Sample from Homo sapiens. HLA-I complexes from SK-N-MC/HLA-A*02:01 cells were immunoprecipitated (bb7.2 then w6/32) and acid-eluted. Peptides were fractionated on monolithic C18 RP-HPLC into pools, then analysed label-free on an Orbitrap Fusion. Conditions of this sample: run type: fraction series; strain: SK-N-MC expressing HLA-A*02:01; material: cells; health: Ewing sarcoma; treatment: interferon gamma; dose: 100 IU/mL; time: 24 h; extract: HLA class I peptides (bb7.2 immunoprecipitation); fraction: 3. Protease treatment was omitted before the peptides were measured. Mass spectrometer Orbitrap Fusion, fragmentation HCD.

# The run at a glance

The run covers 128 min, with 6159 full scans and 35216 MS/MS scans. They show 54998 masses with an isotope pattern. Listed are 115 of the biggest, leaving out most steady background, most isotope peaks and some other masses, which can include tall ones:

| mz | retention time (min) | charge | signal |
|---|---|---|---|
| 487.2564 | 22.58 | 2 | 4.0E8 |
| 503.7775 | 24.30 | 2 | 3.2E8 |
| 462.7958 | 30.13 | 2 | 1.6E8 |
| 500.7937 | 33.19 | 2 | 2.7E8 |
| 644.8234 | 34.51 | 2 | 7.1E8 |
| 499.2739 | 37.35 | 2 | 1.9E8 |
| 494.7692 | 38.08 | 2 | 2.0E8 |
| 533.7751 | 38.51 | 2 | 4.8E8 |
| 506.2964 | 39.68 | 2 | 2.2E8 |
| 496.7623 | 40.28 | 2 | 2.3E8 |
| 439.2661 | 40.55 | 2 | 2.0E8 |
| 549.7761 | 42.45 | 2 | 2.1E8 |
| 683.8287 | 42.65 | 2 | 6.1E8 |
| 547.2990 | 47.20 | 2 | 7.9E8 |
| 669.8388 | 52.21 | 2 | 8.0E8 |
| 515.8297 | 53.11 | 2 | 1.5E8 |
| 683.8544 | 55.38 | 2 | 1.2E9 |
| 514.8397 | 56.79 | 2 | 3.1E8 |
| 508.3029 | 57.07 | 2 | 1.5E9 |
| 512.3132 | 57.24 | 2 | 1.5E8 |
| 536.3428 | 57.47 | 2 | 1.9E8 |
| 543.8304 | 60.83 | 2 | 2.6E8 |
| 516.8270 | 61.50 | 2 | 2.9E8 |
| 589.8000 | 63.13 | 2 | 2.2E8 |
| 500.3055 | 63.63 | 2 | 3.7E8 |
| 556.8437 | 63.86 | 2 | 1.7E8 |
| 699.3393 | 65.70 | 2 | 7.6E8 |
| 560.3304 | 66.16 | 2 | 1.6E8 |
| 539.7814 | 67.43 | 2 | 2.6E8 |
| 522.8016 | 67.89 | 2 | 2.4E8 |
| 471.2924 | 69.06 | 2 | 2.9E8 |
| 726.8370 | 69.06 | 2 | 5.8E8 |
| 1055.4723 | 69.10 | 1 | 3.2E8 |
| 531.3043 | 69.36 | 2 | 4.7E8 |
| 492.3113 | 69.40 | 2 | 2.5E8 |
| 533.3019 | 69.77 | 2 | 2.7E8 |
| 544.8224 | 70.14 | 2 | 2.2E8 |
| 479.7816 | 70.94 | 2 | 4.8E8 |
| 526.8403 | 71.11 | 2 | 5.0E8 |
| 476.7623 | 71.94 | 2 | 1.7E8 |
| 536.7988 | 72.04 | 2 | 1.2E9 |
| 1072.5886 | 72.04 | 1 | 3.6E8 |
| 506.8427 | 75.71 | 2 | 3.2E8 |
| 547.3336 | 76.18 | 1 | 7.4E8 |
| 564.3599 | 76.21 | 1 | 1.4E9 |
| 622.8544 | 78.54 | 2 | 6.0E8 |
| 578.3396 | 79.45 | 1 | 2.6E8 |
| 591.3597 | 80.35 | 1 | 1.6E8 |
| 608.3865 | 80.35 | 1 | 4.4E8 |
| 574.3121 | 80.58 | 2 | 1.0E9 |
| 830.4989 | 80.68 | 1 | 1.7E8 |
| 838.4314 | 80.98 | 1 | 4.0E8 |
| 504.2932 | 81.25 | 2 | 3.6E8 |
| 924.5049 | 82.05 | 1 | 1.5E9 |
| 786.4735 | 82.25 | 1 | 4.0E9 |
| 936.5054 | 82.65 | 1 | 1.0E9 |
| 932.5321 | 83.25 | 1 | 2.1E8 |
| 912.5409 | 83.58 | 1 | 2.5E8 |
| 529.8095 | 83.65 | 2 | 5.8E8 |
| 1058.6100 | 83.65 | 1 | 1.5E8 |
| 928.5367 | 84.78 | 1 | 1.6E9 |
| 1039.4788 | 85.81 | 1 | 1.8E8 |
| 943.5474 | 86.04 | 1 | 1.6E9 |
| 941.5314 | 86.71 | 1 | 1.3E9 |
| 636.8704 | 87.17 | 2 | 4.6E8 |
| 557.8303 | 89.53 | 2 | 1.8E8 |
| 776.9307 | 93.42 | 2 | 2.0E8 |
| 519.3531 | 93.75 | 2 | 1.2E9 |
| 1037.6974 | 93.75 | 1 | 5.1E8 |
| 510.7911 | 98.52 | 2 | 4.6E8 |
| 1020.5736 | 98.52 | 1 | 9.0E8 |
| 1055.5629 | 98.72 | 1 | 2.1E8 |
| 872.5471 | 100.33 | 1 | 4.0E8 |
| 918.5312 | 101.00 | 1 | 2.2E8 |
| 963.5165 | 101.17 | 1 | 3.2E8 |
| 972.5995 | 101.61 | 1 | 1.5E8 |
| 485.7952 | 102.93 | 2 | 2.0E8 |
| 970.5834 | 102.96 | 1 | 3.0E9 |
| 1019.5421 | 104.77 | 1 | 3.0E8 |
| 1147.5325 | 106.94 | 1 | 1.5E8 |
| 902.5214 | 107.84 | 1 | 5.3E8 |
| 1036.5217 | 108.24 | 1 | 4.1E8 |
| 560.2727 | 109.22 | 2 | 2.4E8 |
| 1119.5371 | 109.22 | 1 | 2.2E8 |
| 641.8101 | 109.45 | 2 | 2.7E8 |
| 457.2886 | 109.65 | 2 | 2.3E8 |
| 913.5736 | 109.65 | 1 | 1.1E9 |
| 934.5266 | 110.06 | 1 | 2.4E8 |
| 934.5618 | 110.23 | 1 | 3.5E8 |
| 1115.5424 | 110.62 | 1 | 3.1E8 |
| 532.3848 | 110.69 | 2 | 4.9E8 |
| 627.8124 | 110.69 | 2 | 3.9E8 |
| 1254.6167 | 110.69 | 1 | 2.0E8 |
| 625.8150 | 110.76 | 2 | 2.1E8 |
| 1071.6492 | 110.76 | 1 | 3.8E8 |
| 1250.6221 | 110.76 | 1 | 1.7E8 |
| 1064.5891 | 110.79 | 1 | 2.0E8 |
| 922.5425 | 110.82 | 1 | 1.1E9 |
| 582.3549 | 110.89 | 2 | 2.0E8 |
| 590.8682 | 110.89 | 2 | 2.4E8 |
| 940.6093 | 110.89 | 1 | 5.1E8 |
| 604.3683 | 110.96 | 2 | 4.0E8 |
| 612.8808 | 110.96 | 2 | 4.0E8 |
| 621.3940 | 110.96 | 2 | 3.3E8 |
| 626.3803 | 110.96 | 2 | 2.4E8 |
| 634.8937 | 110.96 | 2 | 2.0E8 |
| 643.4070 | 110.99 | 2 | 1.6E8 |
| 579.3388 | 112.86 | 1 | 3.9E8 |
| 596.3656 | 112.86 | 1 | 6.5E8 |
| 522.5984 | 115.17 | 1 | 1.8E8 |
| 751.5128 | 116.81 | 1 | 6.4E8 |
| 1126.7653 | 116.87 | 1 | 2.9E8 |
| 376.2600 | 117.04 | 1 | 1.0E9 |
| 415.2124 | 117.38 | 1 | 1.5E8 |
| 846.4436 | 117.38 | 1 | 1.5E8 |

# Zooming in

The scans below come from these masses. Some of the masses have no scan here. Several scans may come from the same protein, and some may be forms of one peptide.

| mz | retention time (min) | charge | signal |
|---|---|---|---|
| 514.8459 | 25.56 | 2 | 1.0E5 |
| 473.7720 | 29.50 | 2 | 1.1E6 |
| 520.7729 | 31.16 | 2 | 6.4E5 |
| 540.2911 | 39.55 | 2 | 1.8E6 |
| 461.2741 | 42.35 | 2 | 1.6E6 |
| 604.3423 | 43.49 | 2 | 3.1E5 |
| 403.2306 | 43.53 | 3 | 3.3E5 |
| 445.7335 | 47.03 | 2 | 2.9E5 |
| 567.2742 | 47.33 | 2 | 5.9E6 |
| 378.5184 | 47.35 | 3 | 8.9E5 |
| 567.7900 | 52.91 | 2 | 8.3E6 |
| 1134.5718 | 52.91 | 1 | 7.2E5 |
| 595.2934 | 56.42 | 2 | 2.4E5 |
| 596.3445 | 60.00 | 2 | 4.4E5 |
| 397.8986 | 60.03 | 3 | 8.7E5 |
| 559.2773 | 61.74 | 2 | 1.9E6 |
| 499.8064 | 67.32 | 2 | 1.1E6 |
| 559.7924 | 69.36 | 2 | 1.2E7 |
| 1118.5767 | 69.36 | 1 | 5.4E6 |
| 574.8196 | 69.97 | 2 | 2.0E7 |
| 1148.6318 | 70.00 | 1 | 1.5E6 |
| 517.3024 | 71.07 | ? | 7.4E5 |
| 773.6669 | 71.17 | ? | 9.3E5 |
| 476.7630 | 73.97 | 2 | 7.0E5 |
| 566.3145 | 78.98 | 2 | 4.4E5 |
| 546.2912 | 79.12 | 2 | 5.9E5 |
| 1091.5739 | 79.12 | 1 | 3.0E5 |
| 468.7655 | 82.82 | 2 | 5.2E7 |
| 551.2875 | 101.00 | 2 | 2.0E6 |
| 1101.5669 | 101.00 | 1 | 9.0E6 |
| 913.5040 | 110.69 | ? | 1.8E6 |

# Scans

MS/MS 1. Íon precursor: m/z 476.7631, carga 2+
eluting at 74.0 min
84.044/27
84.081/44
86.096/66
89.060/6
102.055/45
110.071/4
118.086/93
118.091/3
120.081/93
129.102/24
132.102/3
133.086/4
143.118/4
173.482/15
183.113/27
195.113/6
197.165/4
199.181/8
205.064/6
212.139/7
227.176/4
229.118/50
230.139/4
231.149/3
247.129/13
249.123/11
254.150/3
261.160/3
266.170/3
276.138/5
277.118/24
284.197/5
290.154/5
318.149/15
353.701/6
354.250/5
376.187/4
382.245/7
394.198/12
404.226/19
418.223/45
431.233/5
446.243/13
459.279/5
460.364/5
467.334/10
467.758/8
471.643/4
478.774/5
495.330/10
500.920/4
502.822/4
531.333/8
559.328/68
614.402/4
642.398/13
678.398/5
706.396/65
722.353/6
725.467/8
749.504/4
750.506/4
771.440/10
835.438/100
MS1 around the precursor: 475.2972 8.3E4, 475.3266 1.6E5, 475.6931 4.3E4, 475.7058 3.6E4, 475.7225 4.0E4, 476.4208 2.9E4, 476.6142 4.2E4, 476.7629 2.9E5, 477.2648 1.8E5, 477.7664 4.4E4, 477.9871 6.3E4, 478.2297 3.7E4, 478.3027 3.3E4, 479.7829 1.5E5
Proposed peptide: KM[Oxidation]GLIFEV [99%]
Peak assignments:
b7: 835.438
y1: 118.086
imm. F: 120.081
b5: 559.328
imm. L/I: 86.096
b6: 706.396
y2-H2O: 229.118
imm. E: 102.055
b7 2+: 418.223
imm. K-NH3: 84.081
imm. E-H2O: 84.044
int(FE): 277.118
int(M[Oxidation]GL): 318.149
y2: 247.129
b4: 446.243
b6-CH4SO: 642.398
y3: 394.198
int(FE-CO): 249.123
b5-CH4SO: 495.330
b7-CH4SO: 771.440
int(LI-CO): 199.181
a5: 531.333
precursor-H2O 2+: 467.758
b4-CH4SO: 382.245
b2-CH4SO: 212.139
b6 2+: 353.701
int(M[Oxidation]G): 205.064
b2: 276.138
int(GLI): 284.197
int(M[Oxidation]GLI): 431.233
a6: 678.398
y3-H2O: 376.187
int(LI): 227.176
int(IF): 261.160

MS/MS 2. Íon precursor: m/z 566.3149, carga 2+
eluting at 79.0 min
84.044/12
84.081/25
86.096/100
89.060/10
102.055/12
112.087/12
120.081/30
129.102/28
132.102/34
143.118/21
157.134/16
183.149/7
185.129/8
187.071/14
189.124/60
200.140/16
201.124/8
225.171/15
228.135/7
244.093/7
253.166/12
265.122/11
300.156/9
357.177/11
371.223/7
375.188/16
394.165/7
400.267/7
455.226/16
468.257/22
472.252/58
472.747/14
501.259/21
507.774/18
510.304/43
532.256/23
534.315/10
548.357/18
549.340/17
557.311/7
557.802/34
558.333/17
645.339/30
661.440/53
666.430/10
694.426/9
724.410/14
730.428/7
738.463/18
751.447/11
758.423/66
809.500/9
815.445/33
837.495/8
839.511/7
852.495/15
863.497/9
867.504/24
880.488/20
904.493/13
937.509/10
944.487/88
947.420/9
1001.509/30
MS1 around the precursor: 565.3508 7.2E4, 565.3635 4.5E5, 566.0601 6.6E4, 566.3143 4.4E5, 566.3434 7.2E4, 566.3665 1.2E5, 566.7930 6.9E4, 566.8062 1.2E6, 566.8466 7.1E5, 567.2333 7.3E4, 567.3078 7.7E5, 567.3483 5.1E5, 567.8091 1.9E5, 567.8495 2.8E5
Proposed peptide: NLQRLLEM[Oxidation]V [98%]
Peak assignments:
imm. L/I: 86.096
y6-H2O: 758.423
precursor-NH3 2+: 557.802
b7: 867.504
b6: 738.463
b8 2+: 507.774
a2: 200.140
y7: 904.493
imm. E: 102.055
imm. E-H2O: 84.044
imm. R-NH3: 112.087
y2: 265.122
precursor-CH4SO 2+: 534.315
y2-CH4SO: 201.124
a7: 839.511
b2: 228.135
y3: 394.165
precursor-H2O 2+: 557.311
Further peaks fit a co-eluting peptide: RLM[Oxidation]DLLGEGL (2+, m/z 566.81): y1 132.102, y2 189.124, y4 375.188, b4 532.256, b5 645.339, b7 815.445, b8 944.487, b9 1001.509

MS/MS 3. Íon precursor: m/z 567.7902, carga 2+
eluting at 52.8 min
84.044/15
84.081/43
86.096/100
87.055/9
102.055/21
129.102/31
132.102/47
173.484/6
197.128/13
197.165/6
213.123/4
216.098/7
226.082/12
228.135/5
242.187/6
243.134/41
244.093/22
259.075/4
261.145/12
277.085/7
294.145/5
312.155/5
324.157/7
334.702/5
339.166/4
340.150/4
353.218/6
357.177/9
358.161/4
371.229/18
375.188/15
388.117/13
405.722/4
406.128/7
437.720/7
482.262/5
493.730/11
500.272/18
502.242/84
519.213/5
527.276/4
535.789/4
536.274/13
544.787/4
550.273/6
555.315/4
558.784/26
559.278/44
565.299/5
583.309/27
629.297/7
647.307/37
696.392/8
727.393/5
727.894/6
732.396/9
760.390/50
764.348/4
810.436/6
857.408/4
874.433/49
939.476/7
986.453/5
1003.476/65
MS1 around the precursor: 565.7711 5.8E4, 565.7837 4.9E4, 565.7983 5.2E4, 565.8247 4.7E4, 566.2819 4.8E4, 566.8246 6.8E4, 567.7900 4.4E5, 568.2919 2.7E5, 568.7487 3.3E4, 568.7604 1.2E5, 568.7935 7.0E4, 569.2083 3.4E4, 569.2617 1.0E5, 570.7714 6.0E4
Proposed peptide: KLEEM[Oxidation]INEL [99%]
Peak assignments:
imm. L/I: 86.096
b8 2+: 502.242
b8: 1003.476
b6: 760.390
b7: 874.433
y1: 132.102
precursor-NH3 2+: 559.278
imm. K-NH3: 84.081
y2-H2O: 243.134
b5: 647.307
b5-CH4SO: 583.309
precursor-H2O 2+: 558.784
int(NE): 244.093
imm. E: 102.055
b3: 371.229
b4: 500.272
imm. E-H2O: 84.044
y3: 375.188
int(EEM[Oxidation]-H2O): 388.117
y2: 261.145
int(NE-H2O): 226.082
b8-NH3 2+: 493.730
a6: 732.396
y3-H2O: 357.177
imm. N: 87.055
b6-CH4SO: 696.392
int(EEM[Oxidation]): 406.128
b5-H2O: 629.297
int(NE-CO): 216.098
b8-CH4SO: 939.476
b7 2+: 437.720
b5 2+: 324.157
int(EM[Oxidation]): 277.085
b7-CH4SO: 810.436
b3-H2O: 353.218
b2: 242.187
b8-NH3: 986.453
int(LEEM[Oxidation]): 519.213
int(IN): 228.135
b4-H2O: 482.262
b7-NH3: 857.408
precursor-CH4SO 2+: 535.789
int(EM[Oxidation]-H2O): 259.075
y6: 764.348
y3-NH3: 358.161

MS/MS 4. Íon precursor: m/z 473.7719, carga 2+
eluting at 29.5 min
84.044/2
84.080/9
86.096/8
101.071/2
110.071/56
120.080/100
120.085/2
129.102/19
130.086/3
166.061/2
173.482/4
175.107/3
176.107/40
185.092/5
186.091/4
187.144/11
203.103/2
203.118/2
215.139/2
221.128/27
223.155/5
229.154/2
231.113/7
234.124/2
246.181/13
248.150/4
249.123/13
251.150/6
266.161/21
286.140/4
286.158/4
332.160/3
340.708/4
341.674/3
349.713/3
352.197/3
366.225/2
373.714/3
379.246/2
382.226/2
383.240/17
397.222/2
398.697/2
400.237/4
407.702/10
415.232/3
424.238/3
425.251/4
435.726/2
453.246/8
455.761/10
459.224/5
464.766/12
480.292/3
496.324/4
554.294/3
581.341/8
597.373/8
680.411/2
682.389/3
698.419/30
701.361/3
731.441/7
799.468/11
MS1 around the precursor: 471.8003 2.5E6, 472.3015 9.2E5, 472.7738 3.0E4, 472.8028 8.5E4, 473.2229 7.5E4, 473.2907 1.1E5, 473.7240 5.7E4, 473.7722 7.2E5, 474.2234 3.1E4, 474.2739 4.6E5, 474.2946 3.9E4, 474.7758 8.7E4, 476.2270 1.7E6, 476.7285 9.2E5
Proposed peptide: FTTTIHKV [99%]
Peak assignments:
imm. F: 120.080
imm. H: 110.071
y6: 698.419
a2: 221.128
int(HK): 266.161
y3: 383.240
y2: 246.181
b2: 249.123
precursor-H2O 2+: 464.766
int(TI-CO): 187.144
y7: 799.468
imm. K-NH3: 84.080
imm. L/I: 86.096
y5: 597.373
int(TTIH): 453.246
b2-H2O: 231.113
int(IH): 251.150
int(TT-H2O): 185.092
int(IH-CO): 223.155
y4: 496.324
y6-H2O 2+: 340.708
y7 2+: 400.237
int(TIH): 352.197
y6 2+: 349.713
int(TT-CO): 175.107
int(TIHK): 480.292
b3-H2O: 332.160
b7 2+: 415.232
b6: 701.361
int(TT): 203.103
y2-NH3: 229.154
int(TI): 215.139
int(IHK): 379.246
y6-H2O: 680.411

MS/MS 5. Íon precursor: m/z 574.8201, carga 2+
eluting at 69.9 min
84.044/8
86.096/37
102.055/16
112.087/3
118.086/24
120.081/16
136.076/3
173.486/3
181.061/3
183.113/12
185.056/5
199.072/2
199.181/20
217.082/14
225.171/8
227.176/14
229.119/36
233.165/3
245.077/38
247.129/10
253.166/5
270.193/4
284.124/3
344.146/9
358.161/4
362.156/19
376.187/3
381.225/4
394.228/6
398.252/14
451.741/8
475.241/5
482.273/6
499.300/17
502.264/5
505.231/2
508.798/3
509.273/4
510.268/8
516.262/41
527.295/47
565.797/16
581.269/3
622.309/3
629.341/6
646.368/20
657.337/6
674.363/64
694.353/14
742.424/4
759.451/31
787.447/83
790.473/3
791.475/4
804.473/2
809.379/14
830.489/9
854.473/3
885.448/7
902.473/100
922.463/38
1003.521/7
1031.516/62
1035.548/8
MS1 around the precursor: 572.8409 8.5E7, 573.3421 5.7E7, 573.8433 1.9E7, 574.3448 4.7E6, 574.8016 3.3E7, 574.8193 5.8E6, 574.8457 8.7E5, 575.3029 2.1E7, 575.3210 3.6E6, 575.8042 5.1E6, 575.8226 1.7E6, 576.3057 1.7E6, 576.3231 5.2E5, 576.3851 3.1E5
Proposed peptide: ILLDNREYL [99%]
Peak assignments:
y7: 922.463
imm. L/I: 86.096
a2: 199.181
imm. E: 102.055
y6: 809.379
y5: 694.353
b2: 227.176
imm. E-H2O: 84.044
y8: 1035.548
b8 2+: 509.273
b7: 854.473
imm. Y: 136.076
imm. R-NH3: 112.087
Further peaks fit a co-eluting peptide: RLQEFIDEV (2+, m/z 574.80): y1 118.086, y2 247.129, b2 270.193, y3 362.156, b3 398.252, y4 475.241, b4 527.295, y5 622.309, b5 674.363, b6 787.447, b7 902.473, b8 1031.516

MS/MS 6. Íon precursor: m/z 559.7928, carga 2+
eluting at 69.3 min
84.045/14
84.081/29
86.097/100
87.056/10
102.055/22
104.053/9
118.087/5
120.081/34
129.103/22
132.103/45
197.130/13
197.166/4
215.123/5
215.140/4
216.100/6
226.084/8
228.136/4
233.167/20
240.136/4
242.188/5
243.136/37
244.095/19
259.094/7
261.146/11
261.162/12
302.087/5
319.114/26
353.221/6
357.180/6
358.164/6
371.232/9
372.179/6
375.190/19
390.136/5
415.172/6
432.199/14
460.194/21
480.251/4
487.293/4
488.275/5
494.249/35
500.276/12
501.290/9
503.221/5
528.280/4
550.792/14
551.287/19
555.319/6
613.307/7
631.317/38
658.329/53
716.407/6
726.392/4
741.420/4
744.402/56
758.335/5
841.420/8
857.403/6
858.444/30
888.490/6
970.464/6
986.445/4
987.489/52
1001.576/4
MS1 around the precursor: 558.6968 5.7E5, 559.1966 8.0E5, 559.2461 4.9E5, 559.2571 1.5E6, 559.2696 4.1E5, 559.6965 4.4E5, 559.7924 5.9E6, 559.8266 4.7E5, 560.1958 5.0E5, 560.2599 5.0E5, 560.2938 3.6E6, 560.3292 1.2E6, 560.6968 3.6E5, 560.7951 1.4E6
Relative to scan 3, this peptide measures about 15.99 Da lighter. Recurring here: that scan's b2, b3, b4, y1, y2 and y3. Shifted by that mass, divided by the ion's charge: that scan's b5 to 631.317, b6 to 744.402, b7 to 858.444, b8 to 987.489, b8 2+ to 494.249.
Proposed peptide: KLEEMINEL [99%]
Peak assignments:
imm. L/I: 86.097
b6: 744.402
b8: 987.489
y1: 132.103
b5: 631.317
y2-H2O: 243.136
b8 2+: 494.249
b7: 858.444
imm. K-NH3: 84.081
imm. E: 102.055
int(NE): 244.095
y3: 375.190
precursor-NH3 2+: 551.287
imm. E-H2O: 84.045
precursor-H2O 2+: 550.792
b4: 500.276
y2: 261.146
imm. N: 87.056
imm. M: 104.053
b3: 371.232
int(NE-H2O): 226.084
b7-NH3: 841.420
int(EE): 259.094
b5-H2O: 613.307
y3-NH3: 358.164
a6: 716.407
int(LEE): 372.179
b8-NH3: 970.464
y3-H2O: 357.180
int(NE-CO): 216.100
b3-H2O: 353.221
int(EEM): 390.136
y4: 488.275
b2: 242.188
int(LEEM): 503.221
b6-H2O: 726.392
int(IN): 228.136

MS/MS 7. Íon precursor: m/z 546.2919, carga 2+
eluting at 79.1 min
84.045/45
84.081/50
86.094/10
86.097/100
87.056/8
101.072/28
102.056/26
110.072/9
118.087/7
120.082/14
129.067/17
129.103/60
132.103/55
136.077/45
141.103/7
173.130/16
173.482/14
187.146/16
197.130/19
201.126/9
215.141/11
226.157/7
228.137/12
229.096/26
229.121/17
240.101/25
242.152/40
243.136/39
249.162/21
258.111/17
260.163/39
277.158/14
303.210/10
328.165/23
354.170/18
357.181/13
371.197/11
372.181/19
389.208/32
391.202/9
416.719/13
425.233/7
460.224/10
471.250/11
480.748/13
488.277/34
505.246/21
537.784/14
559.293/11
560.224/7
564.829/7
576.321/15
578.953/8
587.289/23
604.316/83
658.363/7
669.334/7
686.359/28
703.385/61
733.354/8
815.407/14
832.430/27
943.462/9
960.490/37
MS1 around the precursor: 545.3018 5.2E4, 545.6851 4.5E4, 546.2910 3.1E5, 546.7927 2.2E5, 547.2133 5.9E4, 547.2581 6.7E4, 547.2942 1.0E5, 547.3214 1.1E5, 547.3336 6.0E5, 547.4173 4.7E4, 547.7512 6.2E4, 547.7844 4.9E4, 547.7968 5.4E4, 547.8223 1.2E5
Proposed peptide: YLNNVVEQL [99%]
Peak assignments:
imm. L/I: 86.097
b5: 604.316
b6: 703.385
y1: 132.103
imm. Y: 136.077
imm. E-H2O: 84.045
y2-H2O: 242.152
y2: 260.163
y2-NH3: 243.136
b8: 960.490
y4: 488.277
y3: 389.208
b6-NH3: 686.359
imm. Q: 101.072
b7: 832.430
imm. E: 102.056
int(NN): 229.096
int(EQ-H2O): 240.101
int(NNV): 328.165
b5-NH3: 587.289
b4: 505.246
a2: 249.162
y3-NH3: 372.181
int(EQ): 258.111
int(VE): 229.121
a5: 576.321
precursor-NH3 2+: 537.784
b7-NH3: 815.407
b2: 277.158
int(VEQ): 357.181
int(LN): 228.137
y3-H2O: 371.197
y4-NH3: 471.250
b3: 391.202
int(VE-CO): 201.126
b8-NH3: 943.462
imm. N: 87.056

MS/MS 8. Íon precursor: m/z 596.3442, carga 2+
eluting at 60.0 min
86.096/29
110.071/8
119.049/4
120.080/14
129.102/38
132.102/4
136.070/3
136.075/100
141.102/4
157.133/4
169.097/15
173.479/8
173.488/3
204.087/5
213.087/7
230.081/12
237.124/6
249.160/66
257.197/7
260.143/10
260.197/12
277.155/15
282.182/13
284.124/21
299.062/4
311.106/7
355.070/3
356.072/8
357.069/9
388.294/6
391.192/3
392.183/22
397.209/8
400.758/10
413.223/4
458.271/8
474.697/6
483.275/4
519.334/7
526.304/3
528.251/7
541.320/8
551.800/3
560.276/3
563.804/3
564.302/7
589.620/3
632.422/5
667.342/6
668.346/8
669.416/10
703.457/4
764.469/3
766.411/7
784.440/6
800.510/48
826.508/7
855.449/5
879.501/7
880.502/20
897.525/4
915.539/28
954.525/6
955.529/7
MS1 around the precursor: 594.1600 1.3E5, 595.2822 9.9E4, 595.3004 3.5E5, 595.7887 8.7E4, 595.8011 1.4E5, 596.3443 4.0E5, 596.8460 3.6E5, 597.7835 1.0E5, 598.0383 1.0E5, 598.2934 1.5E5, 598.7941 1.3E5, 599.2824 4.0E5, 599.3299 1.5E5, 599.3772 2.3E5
Proposed peptide: YIDPAIMKKL [99%]
Peak assignments:
imm. Y: 136.075
a2: 249.160
y7: 800.510
imm. L/I: 86.096
y8: 915.539
b3: 392.183
int(DPA): 284.124
b2: 277.155
int(PA): 169.097
int(PAI): 282.182
y2: 260.197
int(MK): 260.143
int(PAIMKK): 669.416
y7 2+: 400.758
int(PAIMK): 541.320
int(IDPA): 397.209
y8 2+: 458.271
int(KK): 257.197
int(DP): 213.087
y4: 519.334
y3: 388.294
y5: 632.422
int(PA-CO): 141.102
y1: 132.102
y6: 703.457
y8-H2O: 897.525
int(PAIM): 413.223
b5: 560.276

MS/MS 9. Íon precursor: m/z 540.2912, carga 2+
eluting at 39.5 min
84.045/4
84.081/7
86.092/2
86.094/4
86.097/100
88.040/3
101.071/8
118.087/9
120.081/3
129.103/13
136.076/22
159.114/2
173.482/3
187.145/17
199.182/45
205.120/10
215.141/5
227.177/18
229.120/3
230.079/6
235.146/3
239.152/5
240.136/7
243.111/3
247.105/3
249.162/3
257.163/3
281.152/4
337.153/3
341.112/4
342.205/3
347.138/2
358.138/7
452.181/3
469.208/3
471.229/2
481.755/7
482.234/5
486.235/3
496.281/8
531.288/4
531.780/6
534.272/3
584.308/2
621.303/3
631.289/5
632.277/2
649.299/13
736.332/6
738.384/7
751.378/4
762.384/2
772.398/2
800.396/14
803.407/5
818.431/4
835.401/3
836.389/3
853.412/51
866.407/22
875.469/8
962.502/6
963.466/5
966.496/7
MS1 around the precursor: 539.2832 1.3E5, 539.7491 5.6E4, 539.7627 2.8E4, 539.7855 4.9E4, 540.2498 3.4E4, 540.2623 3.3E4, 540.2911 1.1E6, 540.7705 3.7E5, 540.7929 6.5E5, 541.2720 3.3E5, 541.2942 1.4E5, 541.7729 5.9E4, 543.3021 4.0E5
Proposed peptide: IIDNQKYSV [99%]
Peak assignments:
imm. L/I: 86.097
y7: 853.412
a2: 199.182
imm. Y: 136.076
b2: 227.177
y2: 205.120
y1: 118.087
imm. Q: 101.071
b7: 875.469
y4: 496.281
y6: 738.384
imm. K-NH3: 84.081
y8: 966.496
int(DNQ): 358.138
b8 2+: 481.755
int(DN): 230.079
b8: 962.502
precursor-NH3 2+: 531.780
precursor-H2O 2+: 531.288
imm. Q-NH3: 84.045
int(DNQK): 486.235
b3: 342.205
int(NQ): 243.111
y7-NH3: 836.389
int(ID): 229.120
int(QK): 257.163
y7-H2O: 835.401
imm. D: 88.040
int(NQKY): 534.272
b5: 584.308
Further peaks fit a co-eluting peptide: TLDNRAEYV (2+, m/z 540.77): b2 215.141, y2 281.152, y6 751.378, b7 800.396, y7 866.407, b8 963.466

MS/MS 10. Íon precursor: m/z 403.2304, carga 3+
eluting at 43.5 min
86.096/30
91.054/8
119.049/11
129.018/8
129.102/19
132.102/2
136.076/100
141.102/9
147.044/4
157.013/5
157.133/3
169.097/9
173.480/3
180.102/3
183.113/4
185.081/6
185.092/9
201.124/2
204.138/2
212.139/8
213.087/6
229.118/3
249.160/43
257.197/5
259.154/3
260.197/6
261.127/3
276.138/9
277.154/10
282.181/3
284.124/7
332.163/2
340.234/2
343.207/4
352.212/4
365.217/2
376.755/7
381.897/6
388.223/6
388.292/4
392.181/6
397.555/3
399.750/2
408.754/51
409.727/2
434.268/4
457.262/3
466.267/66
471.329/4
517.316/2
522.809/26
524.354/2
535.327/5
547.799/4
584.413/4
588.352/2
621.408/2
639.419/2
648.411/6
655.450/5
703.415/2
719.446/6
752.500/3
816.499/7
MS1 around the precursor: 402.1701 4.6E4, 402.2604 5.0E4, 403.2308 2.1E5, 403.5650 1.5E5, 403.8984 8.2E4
Against scan 8, this peptide measures about 16.00 Da heavier. The peaks in common include that scan's b2, b3, y1, y2 and y3. Shifted by that mass, divided by the ion's charge: that scan's y4 to 535.327, y5 to 648.411, y6 to 719.446, y7 to 816.499, y7 2+ to 408.754.
Proposed peptide: YIDPAIM[Oxidation]KKL [99%]
Peak assignments:
imm. Y: 136.076
y8 2+: 466.267
y7 2+: 408.754
a2: 249.160
imm. L/I: 86.096
y9 2+: 522.809
b2: 277.154
int(PA-CO): 141.102
int(DP-CO): 185.092
int(M[Oxidation]K): 276.138
int(PA): 169.097
int(DPA): 284.124
y7-CH4SO 2+: 376.755
y7: 816.499
y2: 260.197
precursor-CH4SO 3+: 381.897
b3: 392.181
y5: 648.411
y6: 719.446
int(DP): 213.087
y6-CH4SO: 655.450
y4: 535.327
int(KK): 257.197
y3: 388.292
y5-CH4SO: 584.413
y4-CH4SO: 471.329
y8-CH4SO 2+: 434.268
y7-CH4SO: 752.500
int(ID): 229.118
y8-H2O 2+: 457.262
int(IM[Oxidation]): 261.127
precursor-NH3 3+: 397.555
int(PAI): 282.181
y1: 132.102
y4-H2O: 517.316
int(AIM[Oxidation]): 332.163
int(ID-CO): 201.124

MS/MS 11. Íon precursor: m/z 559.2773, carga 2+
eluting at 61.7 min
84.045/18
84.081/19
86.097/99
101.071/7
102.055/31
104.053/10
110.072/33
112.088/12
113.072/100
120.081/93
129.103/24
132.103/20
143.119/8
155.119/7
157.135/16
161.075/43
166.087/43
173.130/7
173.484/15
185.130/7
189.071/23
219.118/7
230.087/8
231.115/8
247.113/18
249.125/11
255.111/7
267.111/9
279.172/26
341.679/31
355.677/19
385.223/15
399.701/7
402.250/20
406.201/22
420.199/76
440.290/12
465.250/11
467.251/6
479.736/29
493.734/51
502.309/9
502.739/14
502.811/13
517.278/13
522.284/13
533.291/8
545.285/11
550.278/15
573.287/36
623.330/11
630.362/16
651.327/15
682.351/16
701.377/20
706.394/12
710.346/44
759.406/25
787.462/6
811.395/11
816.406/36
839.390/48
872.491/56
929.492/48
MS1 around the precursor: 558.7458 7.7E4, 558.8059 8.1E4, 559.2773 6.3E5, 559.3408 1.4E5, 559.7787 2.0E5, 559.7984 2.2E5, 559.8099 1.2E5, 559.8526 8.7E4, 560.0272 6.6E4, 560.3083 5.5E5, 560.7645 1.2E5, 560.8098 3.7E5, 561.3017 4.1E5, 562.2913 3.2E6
Proposed peptide: GMLDRHEFL [99%]
Peak assignments:
imm. L/I: 86.097
imm. F: 120.081
b7 2+: 420.199
b8 2+: 493.734
y7: 929.492
b7: 839.390
b6: 710.346
a2: 161.075
y6: 816.406
b5: 573.287
imm. H: 110.072
imm. E: 102.055
y2: 279.172
b2: 189.071
y1: 132.103
y5: 701.377
b6 2+: 355.677
imm. E-H2O: 84.045
a6: 682.351
int(LDR): 385.223
precursor-H2O 2+: 550.278
int(LDRH): 522.284
imm. R-NH3: 112.088
a7: 811.395
y7 2+: 465.250
imm. M: 104.053
int(HE): 267.111
y6-H2O 2+: 399.701

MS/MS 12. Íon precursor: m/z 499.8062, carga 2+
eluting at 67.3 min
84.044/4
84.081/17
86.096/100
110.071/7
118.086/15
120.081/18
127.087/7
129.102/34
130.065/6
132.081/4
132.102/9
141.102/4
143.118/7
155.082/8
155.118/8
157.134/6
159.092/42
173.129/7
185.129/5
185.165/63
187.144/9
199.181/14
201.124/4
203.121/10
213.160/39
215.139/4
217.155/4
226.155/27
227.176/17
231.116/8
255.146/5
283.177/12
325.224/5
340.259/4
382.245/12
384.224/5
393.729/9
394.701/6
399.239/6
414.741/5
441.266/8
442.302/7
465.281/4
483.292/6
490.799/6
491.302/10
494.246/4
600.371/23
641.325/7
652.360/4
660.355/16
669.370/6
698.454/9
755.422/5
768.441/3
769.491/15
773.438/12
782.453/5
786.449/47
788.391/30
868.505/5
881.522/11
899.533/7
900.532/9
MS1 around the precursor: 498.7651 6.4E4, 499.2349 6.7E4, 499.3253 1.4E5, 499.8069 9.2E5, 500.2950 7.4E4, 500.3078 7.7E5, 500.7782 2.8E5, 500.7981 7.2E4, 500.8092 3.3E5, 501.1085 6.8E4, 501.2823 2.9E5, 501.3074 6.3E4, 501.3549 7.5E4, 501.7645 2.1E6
Proposed peptide: VLWTGPKVV [99%]
Peak assignments:
imm. L/I: 86.096
a2: 185.165
y7: 786.449
imm. W: 159.092
b2: 213.160
int(PK): 226.155
y6: 600.371
imm. K-NH3: 84.081
y1: 118.086
int(GPKV): 382.245
int(GPK): 283.177
b8: 881.522
y7 2+: 393.729
int(GP): 155.082
b8 2+: 441.266
y4: 442.302
y8: 899.533
int(GP-CO): 127.087
b3: 399.239
precursor-H2O 2+: 490.799
b7: 782.453
int(PKV): 325.224
int(TGPK): 384.224
y2: 217.155
y7-H2O: 768.441

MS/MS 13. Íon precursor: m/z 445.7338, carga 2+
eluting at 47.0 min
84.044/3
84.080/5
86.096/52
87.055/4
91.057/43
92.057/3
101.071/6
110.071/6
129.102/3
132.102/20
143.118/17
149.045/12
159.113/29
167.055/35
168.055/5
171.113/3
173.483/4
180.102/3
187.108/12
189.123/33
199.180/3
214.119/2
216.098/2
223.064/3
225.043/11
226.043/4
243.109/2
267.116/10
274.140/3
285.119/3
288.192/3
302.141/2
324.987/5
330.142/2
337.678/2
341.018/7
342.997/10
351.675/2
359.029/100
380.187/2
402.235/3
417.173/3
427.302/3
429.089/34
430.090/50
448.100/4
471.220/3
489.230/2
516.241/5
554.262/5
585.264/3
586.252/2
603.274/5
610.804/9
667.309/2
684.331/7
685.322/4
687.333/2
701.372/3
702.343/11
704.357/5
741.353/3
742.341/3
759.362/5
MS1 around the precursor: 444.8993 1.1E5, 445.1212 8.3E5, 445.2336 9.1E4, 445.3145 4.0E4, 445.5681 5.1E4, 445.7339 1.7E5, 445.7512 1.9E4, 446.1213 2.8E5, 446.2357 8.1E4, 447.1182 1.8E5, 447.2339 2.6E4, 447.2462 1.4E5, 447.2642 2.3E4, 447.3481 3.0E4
Proposed peptide: SVSSQNVGL [99%]
Peak assignments:
imm. L/I: 86.096
y2: 189.123
a2: 159.113
y1: 132.102
b2: 187.108
b7: 702.343
b7-H2O: 684.331
imm. Q: 101.071
b6: 603.274
b8: 759.362
y7: 704.357
imm. N: 87.055
b7-NH3: 685.322
y2-H2O: 171.113
y4: 402.235
b8-NH3: 742.341
b5-H2O: 471.220
int(SSQN): 417.173
b6-H2O: 585.264
b8-H2O: 741.353
imm. Q-NH3: 84.044
y3: 288.192
b3: 274.140
int(SQN): 330.142
b5: 489.230
y7-NH3: 687.333
b6-NH3: 586.252

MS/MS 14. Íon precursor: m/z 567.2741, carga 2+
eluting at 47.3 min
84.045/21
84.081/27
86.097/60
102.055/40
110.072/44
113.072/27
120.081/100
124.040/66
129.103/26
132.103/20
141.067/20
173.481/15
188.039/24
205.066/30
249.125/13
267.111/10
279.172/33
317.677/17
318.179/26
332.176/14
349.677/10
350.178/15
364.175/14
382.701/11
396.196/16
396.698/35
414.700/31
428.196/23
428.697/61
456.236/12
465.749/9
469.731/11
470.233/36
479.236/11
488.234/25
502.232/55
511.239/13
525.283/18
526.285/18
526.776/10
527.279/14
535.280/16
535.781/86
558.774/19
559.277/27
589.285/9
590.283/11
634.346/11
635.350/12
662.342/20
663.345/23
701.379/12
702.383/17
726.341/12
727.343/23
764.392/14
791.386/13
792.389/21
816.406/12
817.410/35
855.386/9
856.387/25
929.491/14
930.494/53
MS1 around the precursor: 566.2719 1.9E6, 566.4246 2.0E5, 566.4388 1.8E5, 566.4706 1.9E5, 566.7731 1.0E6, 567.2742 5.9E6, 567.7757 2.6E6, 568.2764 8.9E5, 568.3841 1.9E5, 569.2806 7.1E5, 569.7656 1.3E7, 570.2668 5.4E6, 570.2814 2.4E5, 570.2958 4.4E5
Relative to scan 11, this peptide measures about 15.99 Da heavier. Recurring here: scan 11's y1, y2, y5, y6 and y7. Moved by the same mass, divided by the ion's charge: scan 11's b2 to 205.066, b5 to 589.285, b6 to 726.341, b7 to 855.386, b7 2+ to 428.196.
Proposed peptide: GM[Oxidation]LDRHEFL [99%]
Peak assignments:
imm. F: 120.081
imm. L/I: 86.097
imm. H: 110.072
imm. E: 102.055
y2: 279.172
b2: 205.066
b7 2+: 428.196
imm. E-H2O: 84.045
b6-CH4SO: 662.342
y1: 132.103
b2-CH4SO: 141.067
b5-CH4SO: 525.283
precursor-CH4SO 2+: 535.280
y7: 929.491
b7-CH4SO: 791.386
b6: 726.341
y6: 816.406
y5: 701.379
b5: 589.285
b7: 855.386

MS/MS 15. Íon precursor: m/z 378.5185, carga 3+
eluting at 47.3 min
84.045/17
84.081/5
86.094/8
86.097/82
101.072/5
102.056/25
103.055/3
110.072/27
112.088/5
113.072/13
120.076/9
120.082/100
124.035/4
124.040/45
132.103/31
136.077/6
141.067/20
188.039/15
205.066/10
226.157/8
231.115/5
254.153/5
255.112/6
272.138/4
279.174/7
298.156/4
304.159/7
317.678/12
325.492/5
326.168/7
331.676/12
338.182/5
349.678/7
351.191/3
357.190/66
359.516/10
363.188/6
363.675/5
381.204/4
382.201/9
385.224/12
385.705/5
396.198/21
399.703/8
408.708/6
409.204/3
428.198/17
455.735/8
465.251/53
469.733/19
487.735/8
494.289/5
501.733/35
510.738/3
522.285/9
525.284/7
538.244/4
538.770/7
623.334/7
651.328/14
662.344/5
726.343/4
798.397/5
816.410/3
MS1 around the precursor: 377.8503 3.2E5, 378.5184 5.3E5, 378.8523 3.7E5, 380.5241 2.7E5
The same neutral mass as scan 14, in a different charge state and at about the same time. The peaks in common include scan 14's b2, b6, b7 2+, y1, y2 and y6.
Proposed peptide: GM[Oxidation]LDRHEFL [99%]
Peak assignments:
imm. F: 120.082
imm. L/I: 86.097
precursor-CH4SO 3+: 357.190
y7 2+: 465.251
b8 2+: 501.733
y1: 132.103
imm. H: 110.072
imm. E: 102.056
b2-CH4SO: 141.067
imm. E-H2O: 84.045
b7 2+: 428.198
int(LDR): 385.224
b2: 205.066
y8 3+: 359.516
int(LDRH): 522.285
y6-H2O 2+: 399.703
b5-CH4SO: 525.284
y2: 279.174
y8 2+: 538.770
y6 2+: 408.708
b3-CH4SO: 254.153
b6-CH4SO: 662.344
b6 2+: 363.675
imm. R-NH3: 112.088
y6-H2O: 798.397
int(DRHE): 538.244
b6: 726.343
int(DR): 272.138
y6: 816.410
y5 2+: 351.191

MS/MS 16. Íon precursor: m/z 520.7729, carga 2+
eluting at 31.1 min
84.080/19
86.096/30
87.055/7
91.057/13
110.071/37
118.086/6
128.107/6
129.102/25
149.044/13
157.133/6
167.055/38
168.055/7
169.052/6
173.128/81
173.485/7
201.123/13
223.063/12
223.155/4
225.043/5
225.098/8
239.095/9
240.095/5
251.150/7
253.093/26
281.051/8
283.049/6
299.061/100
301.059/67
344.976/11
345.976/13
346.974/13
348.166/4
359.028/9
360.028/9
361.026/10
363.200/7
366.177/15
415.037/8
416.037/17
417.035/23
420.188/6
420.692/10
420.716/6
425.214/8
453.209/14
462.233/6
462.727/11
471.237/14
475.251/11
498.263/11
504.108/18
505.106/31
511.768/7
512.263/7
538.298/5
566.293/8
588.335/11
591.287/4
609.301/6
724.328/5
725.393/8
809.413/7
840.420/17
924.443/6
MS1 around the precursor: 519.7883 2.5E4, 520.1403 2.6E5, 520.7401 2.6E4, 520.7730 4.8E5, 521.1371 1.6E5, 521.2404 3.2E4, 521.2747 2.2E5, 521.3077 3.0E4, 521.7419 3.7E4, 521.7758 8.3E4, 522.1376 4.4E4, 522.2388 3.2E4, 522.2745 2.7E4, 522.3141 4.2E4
Proposed peptide: SIDHLKDNV [99%]
Peak assignments:
a2: 173.128
imm. H: 110.071
imm. L/I: 86.096
imm. K-NH3: 84.080
y7: 840.420
int(IDH): 366.177
b4: 453.209
b2: 201.123
y4: 475.251
y5: 588.335
y6: 725.393
b5: 566.293
a4: 425.214
precursor-H2O 2+: 511.768
imm. N: 87.055
y6 2+: 363.200
precursor-NH3 2+: 512.263
b7: 809.413
b8 2+: 462.233
y1: 118.086
y7 2+: 420.716
a5: 538.298

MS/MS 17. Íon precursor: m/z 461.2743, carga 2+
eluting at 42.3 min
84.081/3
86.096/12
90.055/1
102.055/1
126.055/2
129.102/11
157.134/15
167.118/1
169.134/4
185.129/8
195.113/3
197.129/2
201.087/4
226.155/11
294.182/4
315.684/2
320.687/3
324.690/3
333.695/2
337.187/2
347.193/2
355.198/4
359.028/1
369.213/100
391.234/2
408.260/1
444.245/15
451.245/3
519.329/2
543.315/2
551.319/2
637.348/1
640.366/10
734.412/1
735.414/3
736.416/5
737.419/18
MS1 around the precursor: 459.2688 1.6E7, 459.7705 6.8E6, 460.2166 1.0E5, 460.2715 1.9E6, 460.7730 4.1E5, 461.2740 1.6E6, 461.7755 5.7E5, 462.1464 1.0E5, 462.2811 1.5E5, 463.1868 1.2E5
Proposed peptide: ALPPVPKEA [99%]
Peak assignments:
y7 2+: 369.213
y7: 737.419
a2: 157.134
y4: 444.245
imm. L/I: 86.096
int(PK): 226.155
y6: 640.366
b2: 185.129
y2-H2O: 201.087
int(PV-CO): 169.134
int(PKE): 355.198
int(PPV): 294.182
y6 2+: 320.687
int(PP): 195.113
imm. K-NH3: 84.081
int(PPVPK): 519.329
y3: 347.193
int(PV): 197.129
int(PPVP): 391.234
int(PVPKE): 551.319
int(PKE-H2O): 337.187
y5: 543.315
y1: 90.055
imm. E: 102.055
b2-H2O: 167.118

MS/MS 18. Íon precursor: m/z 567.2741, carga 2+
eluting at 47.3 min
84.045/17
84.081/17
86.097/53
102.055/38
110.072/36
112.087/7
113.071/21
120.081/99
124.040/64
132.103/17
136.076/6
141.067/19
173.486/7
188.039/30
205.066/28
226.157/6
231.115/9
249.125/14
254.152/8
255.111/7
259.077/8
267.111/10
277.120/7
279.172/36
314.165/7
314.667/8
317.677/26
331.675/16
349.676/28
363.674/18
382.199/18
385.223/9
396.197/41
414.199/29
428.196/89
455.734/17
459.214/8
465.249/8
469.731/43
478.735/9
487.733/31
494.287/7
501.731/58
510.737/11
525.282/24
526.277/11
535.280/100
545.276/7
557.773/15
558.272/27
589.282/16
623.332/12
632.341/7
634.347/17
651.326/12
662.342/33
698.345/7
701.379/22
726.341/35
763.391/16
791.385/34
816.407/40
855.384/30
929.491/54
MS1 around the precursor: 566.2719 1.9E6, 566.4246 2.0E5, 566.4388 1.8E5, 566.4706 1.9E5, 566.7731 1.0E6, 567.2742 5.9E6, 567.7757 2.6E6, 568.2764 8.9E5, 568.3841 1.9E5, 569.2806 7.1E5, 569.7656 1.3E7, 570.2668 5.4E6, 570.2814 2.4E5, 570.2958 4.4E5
Same precursor as scan 14 and at about the same time. The peaks in common include scan 14's b6, b7, b7 2+, y1, y2, y5, y6 and y7.
Proposed peptide: GM[Oxidation]LDRHEFL [99%]
Peak assignments:
precursor-CH4SO 2+: 535.280
imm. F: 120.081
b7 2+: 428.196
b8 2+: 501.731
y7: 929.491
imm. L/I: 86.097
y6: 816.407
imm. E: 102.055
y2: 279.172
imm. H: 110.072
b6: 726.341
b7-CH4SO: 791.385
b6-CH4SO: 662.342
b7: 855.384
b2: 205.066
precursor-H2O 2+: 558.272
b5-CH4SO: 525.282
y5: 701.379
b2-CH4SO: 141.067
b6 2+: 363.674
y1: 132.103
imm. E-H2O: 84.045
b5: 589.282
int(EF-CO): 249.125
int(HE): 267.111
int(LDR): 385.223
y7 2+: 465.249
b3-CH4SO: 254.152
y4: 545.276
int(EF): 277.120
a6: 698.345
imm. R-NH3: 112.087

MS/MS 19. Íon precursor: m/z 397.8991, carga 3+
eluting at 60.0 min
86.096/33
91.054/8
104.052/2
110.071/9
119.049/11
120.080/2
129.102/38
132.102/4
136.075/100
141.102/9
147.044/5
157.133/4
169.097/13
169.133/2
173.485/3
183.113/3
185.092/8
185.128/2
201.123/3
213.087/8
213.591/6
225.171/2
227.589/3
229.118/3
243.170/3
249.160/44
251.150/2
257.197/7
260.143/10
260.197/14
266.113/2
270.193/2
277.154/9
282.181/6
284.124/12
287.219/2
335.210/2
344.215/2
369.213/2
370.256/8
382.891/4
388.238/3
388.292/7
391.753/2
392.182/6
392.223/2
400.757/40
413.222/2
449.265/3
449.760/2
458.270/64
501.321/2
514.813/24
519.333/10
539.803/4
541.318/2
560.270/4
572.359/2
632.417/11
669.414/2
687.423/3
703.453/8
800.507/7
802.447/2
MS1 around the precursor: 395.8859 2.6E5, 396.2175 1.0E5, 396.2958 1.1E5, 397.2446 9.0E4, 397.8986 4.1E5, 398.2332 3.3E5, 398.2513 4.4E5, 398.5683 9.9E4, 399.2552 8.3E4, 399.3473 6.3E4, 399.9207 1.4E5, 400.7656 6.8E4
The same neutral mass as scan 8, at another charge and at about the same time. Recurring here: scan 8's y2, y3, y4, y5, y6, y7, y7 2+ and y8 2+.
Proposed peptide: YIDPAIMKKL [99%]
Peak assignments:
imm. Y: 136.075
y8 2+: 458.270
a2: 249.160
y7 2+: 400.757
imm. L/I: 86.096
y9 2+: 514.813
y2: 260.197
int(PA): 169.097
int(DPA): 284.124
y5: 632.417
y4: 519.333
int(MK): 260.143
b2: 277.154
int(PA-CO): 141.102
int(DP-CO): 185.092
int(DP): 213.087
y6: 703.453
int(KK): 257.197
y7: 800.507
y3: 388.292
b3: 392.182
int(PAI): 282.181
int(AI-CO): 157.133
y1: 132.102
b5: 560.270
y8-H2O 2+: 449.265
int(ID-CO): 201.123
y2-NH3: 243.170
int(MKK): 388.238
int(ID): 229.118
imm. M: 104.052
int(PAIM): 413.222
int(AI): 185.128
precursor-NH3 3+: 392.223
int(PAIMKK): 669.414
y8-NH3 2+: 449.760
y4-H2O: 501.321
int(PAIMK): 541.318

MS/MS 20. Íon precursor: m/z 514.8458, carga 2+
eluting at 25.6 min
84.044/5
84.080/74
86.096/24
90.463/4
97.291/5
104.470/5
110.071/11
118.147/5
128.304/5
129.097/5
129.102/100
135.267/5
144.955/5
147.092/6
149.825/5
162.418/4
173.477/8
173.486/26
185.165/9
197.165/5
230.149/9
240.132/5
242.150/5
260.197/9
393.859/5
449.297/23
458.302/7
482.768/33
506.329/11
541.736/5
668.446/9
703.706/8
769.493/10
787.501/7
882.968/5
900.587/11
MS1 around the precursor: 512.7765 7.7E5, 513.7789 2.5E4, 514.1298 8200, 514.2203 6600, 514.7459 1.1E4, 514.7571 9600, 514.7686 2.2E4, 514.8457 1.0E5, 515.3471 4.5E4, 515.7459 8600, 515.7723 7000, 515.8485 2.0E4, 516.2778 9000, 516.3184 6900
Proposed peptide: KLQKAVTKL [85%]; else KIQTGLKKL [5%]
Peak assignments (best match):
imm. K-NH3: 84.080
imm. L/I: 86.096
b8 2+: 449.297
precursor-NH3 2+: 506.329
y8: 900.587
b7: 769.493
y2: 260.197
b6: 668.446
y7: 787.501
imm. Q-NH3: 84.044

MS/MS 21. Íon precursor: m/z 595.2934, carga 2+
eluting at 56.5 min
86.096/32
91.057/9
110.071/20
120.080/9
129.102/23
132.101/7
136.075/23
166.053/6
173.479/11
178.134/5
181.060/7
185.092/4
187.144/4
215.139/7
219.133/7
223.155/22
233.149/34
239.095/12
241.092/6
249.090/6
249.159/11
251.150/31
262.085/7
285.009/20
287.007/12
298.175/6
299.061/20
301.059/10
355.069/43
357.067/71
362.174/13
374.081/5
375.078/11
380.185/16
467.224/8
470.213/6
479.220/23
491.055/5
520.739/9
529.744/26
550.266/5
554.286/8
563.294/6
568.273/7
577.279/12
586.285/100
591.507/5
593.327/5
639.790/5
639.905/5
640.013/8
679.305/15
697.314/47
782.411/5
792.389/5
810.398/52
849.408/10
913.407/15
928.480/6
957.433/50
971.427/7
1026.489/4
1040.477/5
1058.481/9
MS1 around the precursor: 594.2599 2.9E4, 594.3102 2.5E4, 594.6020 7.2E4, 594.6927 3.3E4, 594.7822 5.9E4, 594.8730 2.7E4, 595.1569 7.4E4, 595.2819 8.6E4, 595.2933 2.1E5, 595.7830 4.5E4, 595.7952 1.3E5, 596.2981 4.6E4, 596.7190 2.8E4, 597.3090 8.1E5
Proposed peptide: HLTDTEIM[Oxidation]TL [99%]
Peak assignments:
precursor-H2O 2+: 586.285
b7: 810.398
b8: 957.433
b6: 697.314
y2: 233.149
imm. L/I: 86.096
b2: 251.150
b9 2+: 529.744
b8 2+: 479.220
a2: 223.155
imm. H: 110.071
y3: 380.185
b6-H2O: 679.305
y3-H2O: 362.174
b9: 1058.481
b9-H2O 2+: 520.739
b4: 467.224
b5: 568.273
y2-H2O: 215.139
y1: 132.101
int(M[Oxidation]T): 249.090
precursor-CH4SO 2+: 563.294
b8-H2O 2+: 470.213
b5-H2O: 550.266
b7-H2O: 792.389
b9-H2O: 1040.477

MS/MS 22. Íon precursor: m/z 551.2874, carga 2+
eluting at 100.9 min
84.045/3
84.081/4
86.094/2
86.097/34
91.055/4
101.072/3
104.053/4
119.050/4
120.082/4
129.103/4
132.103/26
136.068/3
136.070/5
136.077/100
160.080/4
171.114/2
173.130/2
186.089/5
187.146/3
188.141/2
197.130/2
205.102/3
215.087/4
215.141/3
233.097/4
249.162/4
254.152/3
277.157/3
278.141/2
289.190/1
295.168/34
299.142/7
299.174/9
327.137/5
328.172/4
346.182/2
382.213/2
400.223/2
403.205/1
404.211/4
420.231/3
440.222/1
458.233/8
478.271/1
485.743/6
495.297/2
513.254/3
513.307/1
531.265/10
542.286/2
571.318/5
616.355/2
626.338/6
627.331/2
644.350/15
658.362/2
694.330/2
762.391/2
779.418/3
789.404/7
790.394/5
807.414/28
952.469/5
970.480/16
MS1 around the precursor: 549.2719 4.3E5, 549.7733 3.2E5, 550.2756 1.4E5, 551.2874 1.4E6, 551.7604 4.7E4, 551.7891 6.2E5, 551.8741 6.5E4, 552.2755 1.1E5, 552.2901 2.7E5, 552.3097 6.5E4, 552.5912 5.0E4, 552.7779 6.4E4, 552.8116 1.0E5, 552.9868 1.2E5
Proposed peptide: MTLGQIYYL [99%]
Peak assignments:
imm. Y: 136.077
imm. L/I: 86.097
y2: 295.168
b7: 807.414
y1: 132.103
b8: 970.480
b6: 644.350
b5: 531.265
int(LGQ): 299.174
y3: 458.233
int(YY-CO): 299.142
b7-H2O: 789.404
b6-H2O: 626.338
int(YY): 327.137
b7-NH3: 790.394
int(GQ): 186.089
b8-H2O: 952.469
y4: 571.318
b3-H2O: 328.172
b2-H2O: 215.087
b2: 233.097
imm. M: 104.053
imm. Q: 101.072
b5-H2O: 513.254
int(TL): 215.141
imm. Q-NH3: 84.045
int(TL-CO): 187.146
a7: 779.418
a2: 205.102
y2-H2O: 277.157
a6: 616.355
int(TLGQ): 400.223
int(TL-H2O): 197.130
b3: 346.182
int(LG): 171.114
precursor-H2O 2+: 542.286
y3-H2O: 440.222
b4: 403.205

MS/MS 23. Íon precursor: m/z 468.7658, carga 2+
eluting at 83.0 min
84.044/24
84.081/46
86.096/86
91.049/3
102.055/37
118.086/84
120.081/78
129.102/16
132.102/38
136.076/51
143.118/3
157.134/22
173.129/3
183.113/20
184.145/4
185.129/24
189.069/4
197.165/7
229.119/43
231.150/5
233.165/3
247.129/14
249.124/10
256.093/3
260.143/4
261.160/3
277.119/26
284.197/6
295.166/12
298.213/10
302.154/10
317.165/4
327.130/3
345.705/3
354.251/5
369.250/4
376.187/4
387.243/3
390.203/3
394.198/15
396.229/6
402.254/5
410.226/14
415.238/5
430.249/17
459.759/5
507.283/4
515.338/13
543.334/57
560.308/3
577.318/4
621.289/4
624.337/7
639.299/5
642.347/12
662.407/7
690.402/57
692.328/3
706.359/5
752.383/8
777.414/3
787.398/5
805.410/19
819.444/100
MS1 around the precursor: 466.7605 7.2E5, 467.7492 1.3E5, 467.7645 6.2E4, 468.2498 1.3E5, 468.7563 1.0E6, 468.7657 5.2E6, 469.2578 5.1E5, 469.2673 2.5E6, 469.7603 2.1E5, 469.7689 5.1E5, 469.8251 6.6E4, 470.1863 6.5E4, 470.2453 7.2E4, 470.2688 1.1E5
Compared with scan 1, this peptide measures about 15.99 Da lighter. Recurring here: scan 1's y1, y2 and y3. Moved by the same mass, divided by the ion's charge: that scan's b2 to 260.143, b4 to 430.249, b5 to 543.334, b6 to 690.402, b6 2+ to 345.705.
Proposed peptide: KMGLIFEV [99%]
Peak assignments:
b7: 819.444
imm. L/I: 86.096
y1: 118.086
imm. F: 120.081
b6: 690.402
b5: 543.334
imm. K-NH3: 84.081
y2-H2O: 229.119
imm. E: 102.055
int(FE): 277.119
imm. E-H2O: 84.044
b4: 430.249
y3: 394.198
y2: 247.129
b7 2+: 410.226
a5: 515.338
int(FE-CO): 249.124
int(MGL): 302.154
a6: 662.407
int(GLI): 284.197
a4: 402.254
precursor-H2O 2+: 459.759
int(MGLI): 415.238
b2: 260.143
y3-H2O: 376.187
y4: 507.283
int(MG): 189.069
b3: 317.165
int(IF): 261.160
b6 2+: 345.705
int(IF-CO): 233.165
int(IFE): 390.203
Further peaks fit a co-eluting peptide: ALLAGSEYL (2+, m/z 468.76): y1 132.102, b2 185.129, y2 295.166, b3 298.213, b4 369.250, y6 639.299, b7 642.347, y7 752.383, b8 805.410

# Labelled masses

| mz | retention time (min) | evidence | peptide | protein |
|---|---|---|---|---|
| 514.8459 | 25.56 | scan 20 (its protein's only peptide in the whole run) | KLQKAVTKL | TRIM38 (rests on one peptide) |
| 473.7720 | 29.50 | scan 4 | FTTTIHKV | MAD2L1 |
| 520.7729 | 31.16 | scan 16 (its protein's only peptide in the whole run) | SIDHLKDNV | FAM171A2 (rests on one peptide) |
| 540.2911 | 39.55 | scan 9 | IIDNQKYSV | NDC80 |
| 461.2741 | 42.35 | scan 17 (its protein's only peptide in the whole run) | ALPPVPKEA | WNK2 (rests on one peptide) |
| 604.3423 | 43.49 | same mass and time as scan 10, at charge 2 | YIDPAIM[Oxidation]KKL | GTPBP4 |
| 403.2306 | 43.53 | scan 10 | YIDPAIM[Oxidation]KKL | GTPBP4 |
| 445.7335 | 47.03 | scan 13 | SVSSQNVGL | IPO5 |
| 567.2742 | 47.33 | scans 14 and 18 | GM[Oxidation]LDRHEFL | MED12 |
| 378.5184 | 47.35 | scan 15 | GM[Oxidation]LDRHEFL | MED12 |
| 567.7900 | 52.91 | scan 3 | KLEEM[Oxidation]INEL | TMED2 |
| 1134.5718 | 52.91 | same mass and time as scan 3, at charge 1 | KLEEM[Oxidation]INEL | TMED2 |
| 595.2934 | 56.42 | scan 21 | HLTDTEIM[Oxidation]TL | PFDN1 |
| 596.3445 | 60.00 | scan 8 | YIDPAIMKKL | GTPBP4 |
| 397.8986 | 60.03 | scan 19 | YIDPAIMKKL | GTPBP4 |
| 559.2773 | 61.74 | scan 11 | GMLDRHEFL | MED12 |
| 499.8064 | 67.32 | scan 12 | VLWTGPKVV | OGA |
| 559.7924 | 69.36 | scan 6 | KLEEMINEL | TMED2 |
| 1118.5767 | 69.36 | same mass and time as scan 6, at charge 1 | KLEEMINEL | TMED2 |
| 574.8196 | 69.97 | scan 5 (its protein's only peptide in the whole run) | ILLDNREYL | IFT56 (rests on one peptide) |
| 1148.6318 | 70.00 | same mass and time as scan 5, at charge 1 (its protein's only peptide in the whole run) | ILLDNREYL | IFT56 (rests on one peptide) |
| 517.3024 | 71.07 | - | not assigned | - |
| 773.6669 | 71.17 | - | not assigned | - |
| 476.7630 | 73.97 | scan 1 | KM[Oxidation]GLIFEV | TMED2 |
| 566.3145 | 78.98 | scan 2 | NLQRLLEM[Oxidation]V | NDC80 |
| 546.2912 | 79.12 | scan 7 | YLNNVVEQL | MAD2L1 |
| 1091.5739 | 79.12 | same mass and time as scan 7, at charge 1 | YLNNVVEQL | MAD2L1 |
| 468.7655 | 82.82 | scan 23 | KMGLIFEV | TMED2 |
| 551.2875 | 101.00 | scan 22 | MTLGQIYYL | TMED2 |
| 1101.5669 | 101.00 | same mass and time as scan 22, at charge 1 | MTLGQIYYL | TMED2 |
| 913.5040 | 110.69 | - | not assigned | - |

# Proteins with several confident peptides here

- Scans 1, 3, 6, 22 and 23: 3 peptides of Transmembrane emp24 domain-containing protein 2 (TMED2, Q15363). These scans cover residues 42-49, 129-137 and 183-191 of its 201 residues.
- Scans 2 and 9: 2 peptides of Kinetochore protein NDC80 homolog (NDC80, O14777). These scans cover residues 355-363 and 581-589 of its 642 residues.
- Scans 4 and 7: 2 peptides of Mitotic spindle assembly checkpoint protein MAD2A (MAD2L1, Q13257). These scans cover residues 64-72 and 186-193 of its 205 residues.